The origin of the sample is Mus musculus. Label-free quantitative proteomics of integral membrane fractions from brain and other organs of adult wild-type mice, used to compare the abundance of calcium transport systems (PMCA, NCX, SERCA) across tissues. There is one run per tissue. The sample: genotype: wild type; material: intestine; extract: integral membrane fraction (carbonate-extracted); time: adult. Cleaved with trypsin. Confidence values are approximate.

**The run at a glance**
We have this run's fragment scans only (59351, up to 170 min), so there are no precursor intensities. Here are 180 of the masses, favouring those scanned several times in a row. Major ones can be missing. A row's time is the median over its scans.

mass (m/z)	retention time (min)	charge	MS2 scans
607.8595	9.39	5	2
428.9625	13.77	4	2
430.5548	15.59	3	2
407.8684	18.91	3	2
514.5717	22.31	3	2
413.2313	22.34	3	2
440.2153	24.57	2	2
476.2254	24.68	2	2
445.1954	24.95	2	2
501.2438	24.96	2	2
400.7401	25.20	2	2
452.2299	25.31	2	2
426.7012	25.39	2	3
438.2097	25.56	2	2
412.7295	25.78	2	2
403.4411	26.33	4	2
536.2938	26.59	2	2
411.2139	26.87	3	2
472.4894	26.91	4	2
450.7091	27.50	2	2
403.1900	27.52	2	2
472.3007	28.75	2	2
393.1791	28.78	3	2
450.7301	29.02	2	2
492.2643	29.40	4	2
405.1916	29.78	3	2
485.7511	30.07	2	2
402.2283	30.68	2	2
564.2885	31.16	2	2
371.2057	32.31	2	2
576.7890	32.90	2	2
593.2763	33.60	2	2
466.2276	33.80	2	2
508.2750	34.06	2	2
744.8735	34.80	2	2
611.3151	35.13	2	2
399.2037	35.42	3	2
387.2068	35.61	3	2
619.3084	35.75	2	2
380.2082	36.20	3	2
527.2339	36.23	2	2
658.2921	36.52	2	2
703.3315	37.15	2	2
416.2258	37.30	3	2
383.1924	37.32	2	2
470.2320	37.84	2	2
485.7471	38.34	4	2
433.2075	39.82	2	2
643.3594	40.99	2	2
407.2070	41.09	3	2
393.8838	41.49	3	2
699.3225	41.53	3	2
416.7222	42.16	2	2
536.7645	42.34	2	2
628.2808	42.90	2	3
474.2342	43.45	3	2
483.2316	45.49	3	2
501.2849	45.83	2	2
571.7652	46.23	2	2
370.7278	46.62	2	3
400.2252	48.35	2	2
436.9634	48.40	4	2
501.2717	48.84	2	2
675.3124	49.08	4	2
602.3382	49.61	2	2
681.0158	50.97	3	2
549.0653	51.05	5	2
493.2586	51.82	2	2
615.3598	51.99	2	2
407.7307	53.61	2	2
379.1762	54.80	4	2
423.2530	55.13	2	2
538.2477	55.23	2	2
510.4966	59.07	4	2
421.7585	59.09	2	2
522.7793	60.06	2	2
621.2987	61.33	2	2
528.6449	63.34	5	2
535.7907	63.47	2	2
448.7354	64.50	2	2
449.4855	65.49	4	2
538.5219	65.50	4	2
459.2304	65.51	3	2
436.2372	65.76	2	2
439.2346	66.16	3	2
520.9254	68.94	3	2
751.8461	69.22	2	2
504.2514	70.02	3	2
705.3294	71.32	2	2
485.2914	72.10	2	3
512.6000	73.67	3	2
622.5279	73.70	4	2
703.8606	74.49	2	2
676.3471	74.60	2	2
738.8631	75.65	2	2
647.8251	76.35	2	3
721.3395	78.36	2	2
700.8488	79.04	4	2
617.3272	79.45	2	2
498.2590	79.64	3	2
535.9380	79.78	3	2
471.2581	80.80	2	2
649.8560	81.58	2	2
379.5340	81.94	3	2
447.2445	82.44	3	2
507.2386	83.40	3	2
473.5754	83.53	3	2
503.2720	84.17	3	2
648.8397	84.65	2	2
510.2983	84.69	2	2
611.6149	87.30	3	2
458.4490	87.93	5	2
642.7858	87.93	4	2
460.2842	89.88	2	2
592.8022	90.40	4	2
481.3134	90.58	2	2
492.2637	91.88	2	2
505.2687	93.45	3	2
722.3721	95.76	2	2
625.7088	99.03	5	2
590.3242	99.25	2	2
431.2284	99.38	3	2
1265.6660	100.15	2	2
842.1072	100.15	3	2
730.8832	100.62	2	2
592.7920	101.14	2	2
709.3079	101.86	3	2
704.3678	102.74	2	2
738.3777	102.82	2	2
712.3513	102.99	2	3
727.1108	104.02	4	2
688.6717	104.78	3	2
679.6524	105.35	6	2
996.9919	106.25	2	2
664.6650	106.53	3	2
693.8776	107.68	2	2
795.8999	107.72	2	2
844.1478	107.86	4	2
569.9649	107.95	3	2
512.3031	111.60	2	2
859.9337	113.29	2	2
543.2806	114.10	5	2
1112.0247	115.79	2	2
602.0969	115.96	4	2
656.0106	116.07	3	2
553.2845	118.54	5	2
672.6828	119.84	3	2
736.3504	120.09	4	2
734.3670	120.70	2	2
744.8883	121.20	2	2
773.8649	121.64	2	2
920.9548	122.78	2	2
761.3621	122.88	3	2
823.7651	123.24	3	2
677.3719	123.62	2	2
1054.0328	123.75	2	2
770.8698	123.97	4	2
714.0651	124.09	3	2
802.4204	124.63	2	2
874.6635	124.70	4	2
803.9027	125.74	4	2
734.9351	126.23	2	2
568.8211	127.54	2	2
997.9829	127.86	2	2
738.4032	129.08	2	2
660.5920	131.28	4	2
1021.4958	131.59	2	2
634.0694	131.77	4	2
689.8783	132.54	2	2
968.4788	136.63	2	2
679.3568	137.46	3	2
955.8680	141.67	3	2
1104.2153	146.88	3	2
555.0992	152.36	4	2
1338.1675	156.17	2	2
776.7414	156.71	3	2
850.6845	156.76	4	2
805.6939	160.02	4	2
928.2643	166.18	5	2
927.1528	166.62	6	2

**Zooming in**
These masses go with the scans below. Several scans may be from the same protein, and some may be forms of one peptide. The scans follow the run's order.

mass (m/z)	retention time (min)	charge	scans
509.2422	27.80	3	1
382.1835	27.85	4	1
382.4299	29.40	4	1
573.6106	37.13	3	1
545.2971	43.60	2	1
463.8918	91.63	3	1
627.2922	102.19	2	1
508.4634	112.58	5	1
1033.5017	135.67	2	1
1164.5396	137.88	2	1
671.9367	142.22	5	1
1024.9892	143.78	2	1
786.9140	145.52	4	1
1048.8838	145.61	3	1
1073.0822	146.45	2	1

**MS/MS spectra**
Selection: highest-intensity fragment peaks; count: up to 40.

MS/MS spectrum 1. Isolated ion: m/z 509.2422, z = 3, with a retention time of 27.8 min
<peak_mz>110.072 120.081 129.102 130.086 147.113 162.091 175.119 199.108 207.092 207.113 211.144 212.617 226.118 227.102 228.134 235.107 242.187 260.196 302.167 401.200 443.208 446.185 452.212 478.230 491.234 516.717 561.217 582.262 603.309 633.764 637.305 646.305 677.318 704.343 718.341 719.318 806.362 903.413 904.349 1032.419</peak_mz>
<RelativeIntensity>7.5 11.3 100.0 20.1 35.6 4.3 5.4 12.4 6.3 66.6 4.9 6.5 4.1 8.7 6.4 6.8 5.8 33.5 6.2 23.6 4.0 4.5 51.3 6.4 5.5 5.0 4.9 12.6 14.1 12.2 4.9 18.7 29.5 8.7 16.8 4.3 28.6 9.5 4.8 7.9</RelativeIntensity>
Best candidate: SFKDSDKDGNGDLK
How sure: 0.99
Not ruled out: none close
Ion assignments:
imm F 120.08
y1-H2O 129.10
y1-NH3 130.09
y1 147.11
a2 207.11
b2 235.11
y2-H2O 242.19
y2 260.20
KDSD internal 446.19
b4 478.23
y11++ 582.26
y6 603.31
b12++ 633.76
y12-H2O++ 637.31
y12++ 646.31
y7 718.34

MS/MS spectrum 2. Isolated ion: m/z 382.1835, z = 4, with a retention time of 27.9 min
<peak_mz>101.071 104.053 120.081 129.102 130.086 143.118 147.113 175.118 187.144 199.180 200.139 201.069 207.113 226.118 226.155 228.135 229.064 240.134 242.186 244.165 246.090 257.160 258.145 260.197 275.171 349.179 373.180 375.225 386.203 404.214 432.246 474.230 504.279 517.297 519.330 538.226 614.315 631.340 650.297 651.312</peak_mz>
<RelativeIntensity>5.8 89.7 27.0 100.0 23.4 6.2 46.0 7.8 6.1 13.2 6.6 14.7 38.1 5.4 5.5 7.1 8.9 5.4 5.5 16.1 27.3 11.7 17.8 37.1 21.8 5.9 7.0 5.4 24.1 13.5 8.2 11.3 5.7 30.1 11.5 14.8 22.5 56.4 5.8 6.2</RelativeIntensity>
Best candidate: SFKDSDKDGNGDLK
How sure: 0.90
Not ruled out: none close
Ion assignments:
imm F 120.08
y1-H2O 129.10
y1-NH3 130.09
y1 147.11
a2 207.11
y2-H2O 242.19
y2 260.20
y3 375.23
y4 432.25

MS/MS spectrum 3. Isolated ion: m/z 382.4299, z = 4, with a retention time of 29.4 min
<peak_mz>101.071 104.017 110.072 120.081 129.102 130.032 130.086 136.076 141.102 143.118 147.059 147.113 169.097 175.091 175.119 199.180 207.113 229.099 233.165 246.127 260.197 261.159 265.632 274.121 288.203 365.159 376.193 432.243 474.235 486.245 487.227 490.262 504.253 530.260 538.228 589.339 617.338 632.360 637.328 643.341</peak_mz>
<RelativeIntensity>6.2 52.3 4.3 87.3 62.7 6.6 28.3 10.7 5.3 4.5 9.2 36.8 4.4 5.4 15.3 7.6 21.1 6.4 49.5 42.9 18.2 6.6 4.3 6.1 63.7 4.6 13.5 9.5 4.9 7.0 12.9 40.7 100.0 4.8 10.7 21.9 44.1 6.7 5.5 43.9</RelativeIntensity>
Best candidate: SFKDSDKDGN[+0.9840]GDLK
How sure: 0.45
Not ruled out: anything else (prob. 0.55)
Ion assignments:
imm F 120.08
y1-H2O 129.10
y1-NH3 130.09
y1 147.11
a2 207.11
y2 260.20
y4 432.24

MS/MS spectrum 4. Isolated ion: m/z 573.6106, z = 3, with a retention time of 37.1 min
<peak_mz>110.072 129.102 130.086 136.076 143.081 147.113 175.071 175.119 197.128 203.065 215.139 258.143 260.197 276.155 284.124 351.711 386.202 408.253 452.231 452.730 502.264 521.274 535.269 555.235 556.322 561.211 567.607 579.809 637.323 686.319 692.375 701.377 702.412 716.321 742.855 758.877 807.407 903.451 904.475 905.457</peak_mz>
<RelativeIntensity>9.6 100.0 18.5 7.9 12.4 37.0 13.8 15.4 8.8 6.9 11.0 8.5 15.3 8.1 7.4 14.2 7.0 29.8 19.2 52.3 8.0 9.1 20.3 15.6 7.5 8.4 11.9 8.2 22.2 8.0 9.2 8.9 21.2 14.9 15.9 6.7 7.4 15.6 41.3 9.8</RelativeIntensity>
Best candidate: DSDKDGNGDLKGIQEK
How sure: 0.99
Not ruled out: none close
Ion assignments:
y1-H2O 129.10
y1-NH3 130.09
y1 147.11
a2 175.07
b2 203.07
y2-H2O 258.14
y2 276.16
y6++ 351.71
y3-H2O 386.20
y7++ 408.25
y15+++ 535.27
b5 561.21
prec-H2O+++ 567.61
y11++ 579.81
y12++ 637.32
y13++ 701.38
y6 702.41
y14++ 758.88

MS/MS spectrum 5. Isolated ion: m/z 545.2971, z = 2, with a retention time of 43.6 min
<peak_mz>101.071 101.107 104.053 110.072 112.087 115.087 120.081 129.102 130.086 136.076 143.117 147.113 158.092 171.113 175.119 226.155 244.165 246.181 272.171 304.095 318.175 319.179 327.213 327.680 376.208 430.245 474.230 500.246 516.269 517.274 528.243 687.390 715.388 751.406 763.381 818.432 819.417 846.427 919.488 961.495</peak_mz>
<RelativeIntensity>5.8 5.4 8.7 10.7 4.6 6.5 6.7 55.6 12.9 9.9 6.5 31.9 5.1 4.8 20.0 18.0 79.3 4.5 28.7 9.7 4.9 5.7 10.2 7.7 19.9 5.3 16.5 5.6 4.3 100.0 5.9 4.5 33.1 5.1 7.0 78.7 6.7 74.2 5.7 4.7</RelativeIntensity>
Best candidate: AVRPYAGMPK
How sure: 0.99
Not ruled out: none close
Ion assignments:
imm K 101.11
imm M 104.05
imm R-NH3 112.09
y1-H2O 129.10
y1-NH3 130.09
imm Y 136.08
a2 143.12
y1 147.11
b2 171.11
y2-H2O 226.16
y2 244.17
b3 327.21
a7 687.39
b7 715.39
y7 763.38
a8 818.43
b8 846.43
y8 919.49

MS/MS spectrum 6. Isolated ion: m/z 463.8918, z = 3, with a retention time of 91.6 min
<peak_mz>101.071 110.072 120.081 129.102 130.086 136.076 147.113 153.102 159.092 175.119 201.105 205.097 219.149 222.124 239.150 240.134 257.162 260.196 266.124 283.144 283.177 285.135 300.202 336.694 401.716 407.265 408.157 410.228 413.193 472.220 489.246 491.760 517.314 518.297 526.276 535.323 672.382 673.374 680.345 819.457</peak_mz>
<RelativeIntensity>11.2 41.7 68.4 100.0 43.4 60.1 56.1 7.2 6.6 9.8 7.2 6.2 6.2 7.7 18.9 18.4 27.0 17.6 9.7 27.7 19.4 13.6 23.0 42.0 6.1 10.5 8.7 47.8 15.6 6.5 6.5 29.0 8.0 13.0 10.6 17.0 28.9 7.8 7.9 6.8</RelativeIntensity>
Best candidate: KQC[+47.9847]YFHQFLK
How sure: 0.90
Not ruled out: none close
Ion assignments:
imm Q 101.07
imm H 110.07
b2-H2O++ 120.08
y1-H2O 129.10
y1-NH3 130.09
imm Y 136.08
y1 147.11
b2-H2O 239.15
b2-NH3 240.13
b2 257.16
y2 260.20
HQ internal 266.12
FH internal 285.14
y5++ 336.69
y6-NH3++ 401.72
y3 407.27
b3 408.16
y6++ 410.23
FHQ internal 413.19
y7++ 491.76
y4-H2O 517.31
y4-NH3 518.30
HQFL internal 526.28
y4 535.32
y5 672.38
y6 819.46

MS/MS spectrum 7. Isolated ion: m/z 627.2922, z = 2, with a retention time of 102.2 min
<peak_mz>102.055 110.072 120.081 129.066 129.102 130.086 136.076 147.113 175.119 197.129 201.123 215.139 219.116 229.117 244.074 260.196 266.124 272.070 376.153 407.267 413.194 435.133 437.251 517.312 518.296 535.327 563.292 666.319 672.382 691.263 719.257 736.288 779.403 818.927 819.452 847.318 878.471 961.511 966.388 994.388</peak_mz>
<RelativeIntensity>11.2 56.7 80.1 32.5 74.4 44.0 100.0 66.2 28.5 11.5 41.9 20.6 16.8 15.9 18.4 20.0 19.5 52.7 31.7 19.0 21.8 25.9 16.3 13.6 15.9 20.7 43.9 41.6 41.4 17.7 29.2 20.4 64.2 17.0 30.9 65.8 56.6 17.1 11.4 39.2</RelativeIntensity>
Relative to scan 6, this peptide measures about 136.08 Da lighter. The peaks in common include that scan's y1, y2, y3, y4, y5 and y6. Moved by the same mass: that scan's b3 to 272.07 (b2 here).
Best candidate: [-17.0265]-QC[+57.0215]YFHQFLK
How sure: 0.99
Not ruled out: none close
Ion assignments:
imm H 110.07
imm F 120.08
y1-H2O 129.10
y1-NH3 130.09
imm Y 136.08
y1 147.11
a2 244.07
y2 260.20
HQ internal 266.12
b2 272.07
y3 407.27
FHQ internal 413.19
b3 435.13
y4-H2O 517.31
y4-NH3 518.30
y4 535.33
y5 672.38
a5 691.26
b5 719.26
y6 819.45
b6 847.32
a7 966.39
b7 994.39

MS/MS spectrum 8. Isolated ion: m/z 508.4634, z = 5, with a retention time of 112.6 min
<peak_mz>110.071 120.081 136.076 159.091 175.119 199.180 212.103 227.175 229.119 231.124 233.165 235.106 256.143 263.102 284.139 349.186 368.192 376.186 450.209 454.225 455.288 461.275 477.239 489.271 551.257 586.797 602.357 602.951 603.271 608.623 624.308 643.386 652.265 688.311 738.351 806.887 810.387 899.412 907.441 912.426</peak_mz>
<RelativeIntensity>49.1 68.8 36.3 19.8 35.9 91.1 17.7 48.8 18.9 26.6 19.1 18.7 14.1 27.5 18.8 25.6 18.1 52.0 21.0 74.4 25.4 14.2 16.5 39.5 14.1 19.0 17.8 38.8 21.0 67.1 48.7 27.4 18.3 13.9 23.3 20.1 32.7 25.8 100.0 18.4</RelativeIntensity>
Best candidate: LIIDFIPNHTSDKHPWFQSSR
How sure: 0.99
Not ruled out: none close
Ion assignments:
imm H 110.07
imm F 120.08
imm W 159.09
y1 175.12
a2 199.18
PN internal 212.10
b2 227.18
ID internal 229.12
DF-CO internal 235.11
PW-CO internal 256.14
DF internal 263.10
PW internal 284.14
y3 349.19
IDF internal 376.19
PNHT internal 450.21
y7++ 454.23
b4 455.29
y4 477.24
IIDF internal 489.27
y9++ 586.80
b5 602.36
y15+++ 608.62
y5 624.31
PNHTSD internal 652.27
y12++ 738.35
y13++ 806.89
y6 810.39
y7 907.44
y15++ 912.43

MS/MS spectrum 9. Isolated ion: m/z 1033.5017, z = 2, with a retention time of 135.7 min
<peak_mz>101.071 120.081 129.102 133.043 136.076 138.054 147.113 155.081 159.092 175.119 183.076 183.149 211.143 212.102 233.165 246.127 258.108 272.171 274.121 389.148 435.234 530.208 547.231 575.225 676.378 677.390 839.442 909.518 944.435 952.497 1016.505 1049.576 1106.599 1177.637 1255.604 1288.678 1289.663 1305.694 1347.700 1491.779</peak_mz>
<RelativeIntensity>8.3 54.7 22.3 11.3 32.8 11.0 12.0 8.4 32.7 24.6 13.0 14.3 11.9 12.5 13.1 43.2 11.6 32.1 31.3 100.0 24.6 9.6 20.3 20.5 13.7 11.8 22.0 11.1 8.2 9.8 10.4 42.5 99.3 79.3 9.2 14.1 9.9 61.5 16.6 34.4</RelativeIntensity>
Best candidate: C[+57.0215]LDWWQAGPIYQIYPR
How sure: 0.99
Not ruled out: none close
Ion assignments:
imm Q 101.07
a1 133.04
imm Y 136.08
GP internal 155.08
imm W 159.09
y1 175.12
PI-CO internal 183.15
PI internal 211.14
a2 246.13
y2 272.17
b2 274.12
b3 389.15
y3 435.23
a4 547.23
b4 575.23
y5 676.38
y6 839.44
y8 1049.58
y9 1106.60
y10 1177.64
y11-NH3 1288.68
y11 1305.69
y12 1491.78

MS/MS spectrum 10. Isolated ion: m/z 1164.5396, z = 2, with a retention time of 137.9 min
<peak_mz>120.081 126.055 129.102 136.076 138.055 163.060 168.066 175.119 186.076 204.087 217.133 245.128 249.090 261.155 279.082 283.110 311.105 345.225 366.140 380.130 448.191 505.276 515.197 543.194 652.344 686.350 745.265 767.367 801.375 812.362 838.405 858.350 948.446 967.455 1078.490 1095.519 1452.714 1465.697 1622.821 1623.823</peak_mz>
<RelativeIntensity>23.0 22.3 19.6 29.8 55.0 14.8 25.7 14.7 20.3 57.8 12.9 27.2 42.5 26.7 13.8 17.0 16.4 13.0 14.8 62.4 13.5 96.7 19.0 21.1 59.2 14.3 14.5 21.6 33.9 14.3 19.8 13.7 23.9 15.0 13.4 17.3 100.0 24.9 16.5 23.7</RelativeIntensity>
Best candidate: TM[+15.9949]MYYGLPFIQEADFPFNK
How sure: 0.95
Not ruled out: none close
Ion assignments:
imm F 120.08
y1-H2O 129.10
imm Y 136.08
PF-CO internal 217.13
PF internal 245.13
b2 249.09
y2 261.16
M[+15.9949]M internal 279.08
b3 380.13
y4 505.28
a4 515.20
b4 543.19
y5 652.34
PFIQEA internal 686.35
b6-H2O 745.27
y6 767.37
b7-CH4SO 812.36
y7 838.41
b7-H2O 858.35
y8 967.46
y9-NH3 1078.49
y9 1095.52
y12 1452.71
y14 1622.82
y14 isotope 1623.82

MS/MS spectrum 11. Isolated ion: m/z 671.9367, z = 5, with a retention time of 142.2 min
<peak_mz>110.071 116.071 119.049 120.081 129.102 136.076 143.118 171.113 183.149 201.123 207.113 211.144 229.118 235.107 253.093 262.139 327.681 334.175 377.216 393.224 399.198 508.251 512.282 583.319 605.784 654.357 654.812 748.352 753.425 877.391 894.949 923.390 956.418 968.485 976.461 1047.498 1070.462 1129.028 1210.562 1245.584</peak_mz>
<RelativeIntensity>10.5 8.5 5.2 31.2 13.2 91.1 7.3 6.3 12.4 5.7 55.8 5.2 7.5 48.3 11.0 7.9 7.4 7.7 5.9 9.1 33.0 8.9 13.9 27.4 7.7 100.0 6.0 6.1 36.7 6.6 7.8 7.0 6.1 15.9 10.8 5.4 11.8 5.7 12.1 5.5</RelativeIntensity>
Best candidate: YAVEDFKEIDPIFGTMKDFENLVAAIHDK
How sure: 0.90
Not ruled out: none close
Ion assignments:
imm H 110.07
imm F 120.08
y1-H2O 129.10
imm Y 136.08
AV-CO internal 143.12
AV internal 171.11
PI-CO internal 183.15
VE-CO internal 201.12
a2 207.11
PI internal 211.14
VE internal 229.12
b2 235.11
HD internal 253.09
y2 262.14
y6++ 327.68
b3 334.18
y7++ 377.22
AAIH internal 393.22
y3 399.20
y4 512.28
y5 583.32
b10++ 605.78
y6 654.36
y7 753.43
y16++ 894.95
y17++ 968.49
b10 1210.56
b21++ 1245.58

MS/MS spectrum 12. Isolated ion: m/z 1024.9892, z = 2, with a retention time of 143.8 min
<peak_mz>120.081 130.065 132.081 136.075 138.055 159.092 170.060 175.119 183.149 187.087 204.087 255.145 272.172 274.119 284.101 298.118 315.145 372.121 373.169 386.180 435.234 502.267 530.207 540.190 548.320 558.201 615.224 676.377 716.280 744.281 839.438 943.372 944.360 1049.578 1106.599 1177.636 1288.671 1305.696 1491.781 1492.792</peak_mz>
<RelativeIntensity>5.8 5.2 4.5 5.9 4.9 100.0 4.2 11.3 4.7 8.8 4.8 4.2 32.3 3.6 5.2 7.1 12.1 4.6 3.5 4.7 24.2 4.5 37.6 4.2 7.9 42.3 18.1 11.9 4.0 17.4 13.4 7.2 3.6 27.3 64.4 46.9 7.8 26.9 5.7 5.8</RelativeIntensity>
Compared with scan 9, this peptide measures about 17.02 Da lighter. The peaks in common include that scan's y3, y5, y6, y8, y9, y10, y11 and y12. Shifted by that mass: scan 9's b3 to 372.12, b4 to 558.20.
Best candidate: C[+39.9949]LDWWQAGPIYQIYPR
How sure: 0.70
Not ruled out: anything else (prob. 0.30)
Ion assignments:
imm Y 136.08
imm W 159.09
y1 175.12
y2-NH3 255.15
y2 272.17
WQ internal 315.15
b3 372.12
WQA internal 386.18
y3 435.23
PIYQ internal 502.27
a4 530.21
b4-H2O 540.19
y4 548.32
b4 558.20
y5 676.38
b5 744.28
y6 839.44
b7 943.37
y8 1049.58
y9 1106.60
y10 1177.64
y11-NH3 1288.67
y11 1305.70
y12 1491.78
y12 isotope 1492.79

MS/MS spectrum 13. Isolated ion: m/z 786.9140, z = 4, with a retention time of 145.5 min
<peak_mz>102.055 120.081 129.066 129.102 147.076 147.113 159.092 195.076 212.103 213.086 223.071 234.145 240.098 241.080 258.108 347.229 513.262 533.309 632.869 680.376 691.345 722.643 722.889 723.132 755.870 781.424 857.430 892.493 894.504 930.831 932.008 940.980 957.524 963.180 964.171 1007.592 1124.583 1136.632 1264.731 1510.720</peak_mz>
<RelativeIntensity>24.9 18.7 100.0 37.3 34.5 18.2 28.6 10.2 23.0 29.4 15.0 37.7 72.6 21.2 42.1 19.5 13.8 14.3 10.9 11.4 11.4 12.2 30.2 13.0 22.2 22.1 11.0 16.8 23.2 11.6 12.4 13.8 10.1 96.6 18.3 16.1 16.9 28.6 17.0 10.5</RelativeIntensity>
Best candidate: EQPDLNFRNPAVQEEIKEIITFWLSK
How sure: 0.99
Not ruled out: none close
Ion assignments:
a1 102.06
imm F 120.08
y1-H2O 129.10
y1 147.11
imm W 159.09
NP internal 212.10
PD internal 213.09
y2 234.15
b2-H2O 240.10
b2-NH3 241.08
b2 258.11
y3 347.23
y4 533.31
y10++ 632.87
y5 680.38
b12++ 691.35
y24++++ 722.64
y24++++ isotope 722.89
y6 781.42
y22+++ 892.49
y7 894.50
y23+++ 930.83
y15++ 932.01
y24+++ 963.18
y8 1007.59
y9 1136.63
y10 1264.73

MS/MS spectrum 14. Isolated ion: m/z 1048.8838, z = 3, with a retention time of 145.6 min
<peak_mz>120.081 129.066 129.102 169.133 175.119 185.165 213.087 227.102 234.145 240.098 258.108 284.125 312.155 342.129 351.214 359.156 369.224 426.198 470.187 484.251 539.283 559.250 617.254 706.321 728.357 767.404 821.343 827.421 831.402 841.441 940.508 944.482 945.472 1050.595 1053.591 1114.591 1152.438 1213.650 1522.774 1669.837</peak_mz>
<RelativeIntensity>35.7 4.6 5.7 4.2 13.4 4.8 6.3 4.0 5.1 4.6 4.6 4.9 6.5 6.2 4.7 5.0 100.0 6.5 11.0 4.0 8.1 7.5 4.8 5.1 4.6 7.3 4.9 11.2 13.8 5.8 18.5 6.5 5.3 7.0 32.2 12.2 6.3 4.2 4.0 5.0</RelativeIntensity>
Best candidate: EQPDLNFRNPAVQEEIKEIITFWLSK
How sure: 0.60
Not ruled out: anything else (prob. 0.40)
Ion assignments:
imm F 120.08
y1-H2O 129.10
y2 234.15
b2-H2O 240.10
b2 258.11
b4 470.19

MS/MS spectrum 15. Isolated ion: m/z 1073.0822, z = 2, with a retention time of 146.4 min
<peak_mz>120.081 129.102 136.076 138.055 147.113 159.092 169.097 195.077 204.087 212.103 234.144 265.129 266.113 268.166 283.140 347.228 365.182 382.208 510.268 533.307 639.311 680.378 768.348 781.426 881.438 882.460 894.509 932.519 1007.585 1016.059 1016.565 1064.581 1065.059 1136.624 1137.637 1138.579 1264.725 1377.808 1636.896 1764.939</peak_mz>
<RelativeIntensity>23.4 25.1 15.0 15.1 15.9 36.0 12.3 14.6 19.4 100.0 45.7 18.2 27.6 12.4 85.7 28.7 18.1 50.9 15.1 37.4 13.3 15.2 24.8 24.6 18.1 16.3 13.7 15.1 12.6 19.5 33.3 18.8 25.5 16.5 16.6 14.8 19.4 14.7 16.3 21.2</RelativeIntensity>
Compared with scan 13, this peptide measures about 999.48 Da lighter. Recurring here: scan 13's y3, y4, y5, y6, y7, y8, y9 and y10.
Best candidate: NPAVQEEIKEIITFWLSK
How sure: 0.99
Not ruled out: none close
Ion assignments:
imm F 120.08
y1-H2O 129.10
y1 147.11
imm W 159.09
PA internal 169.10
b2-NH3 195.08
b2 212.10
y2 234.14
b3-H2O 265.13
b3-NH3 266.11
PAV internal 268.17
b3 283.14
y3 347.23
b4-NH3 365.18
b4 382.21
b5 510.27
y4 533.31
b6 639.31
y5 680.38
b7 768.35
y6 781.43
b8 881.44
y7 894.51
y8 1007.59
y17++ 1016.06
y17++ isotope 1016.57
prec-NH3++ 1064.58
y9 1136.62
b10 1138.58
y10 1264.73
y11 1377.81

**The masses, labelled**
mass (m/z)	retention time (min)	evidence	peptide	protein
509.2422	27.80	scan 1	SFKDSDKDGNGDLK	Slc3a1
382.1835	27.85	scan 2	SFKDSDKDGNGDLK	Slc3a1
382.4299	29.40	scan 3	SFKDSDKDGN[+0.9840]GDLK (only a guess)	Slc3a1, if the peptide is right
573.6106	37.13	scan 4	DSDKDGNGDLKGIQEK	Slc3a1
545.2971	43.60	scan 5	AVRPYAGMPK	Slc3a1
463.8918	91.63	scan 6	KQC[+47.9847]YFHQFLK	Slc3a1
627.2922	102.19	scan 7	[-17.0265]-QC[+57.0215]YFHQFLK	Slc3a1
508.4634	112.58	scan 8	LIIDFIPNHTSDKHPWFQSSR	Slc3a1
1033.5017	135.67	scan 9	C[+57.0215]LDWWQAGPIYQIYPR	Slc3a1
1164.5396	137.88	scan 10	TM[+15.9949]MYYGLPFIQEADFPFNK	Slc3a1
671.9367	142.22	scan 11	YAVEDFKEIDPIFGTMKDFENLVAAIHDK	Slc3a1
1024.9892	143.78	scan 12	C[+39.9949]LDWWQAGPIYQIYPR (uncertain)	Slc3a1, if the peptide is right
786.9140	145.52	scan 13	EQPDLNFRNPAVQEEIKEIITFWLSK	Slc3a1
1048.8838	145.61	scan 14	EQPDLNFRNPAVQEEIKEIITFWLSK (uncertain)	Slc3a1, if the peptide is right
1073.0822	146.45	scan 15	NPAVQEEIKEIITFWLSK	Slc3a1

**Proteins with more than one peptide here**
- Scans 1, 2, 4, 5, 6, 7, 8, 9, 10, 11, 13 and 15: 11 peptides of Amino acid transporter heavy chain SLC3A1 (Slc3a1, Q91WV7). These scans cover residues 60-69, 113-147, 174-202, 206-226, 270-305 and 392-410 of its 685 residues. Scans 3, 12 and 14 may belong here too.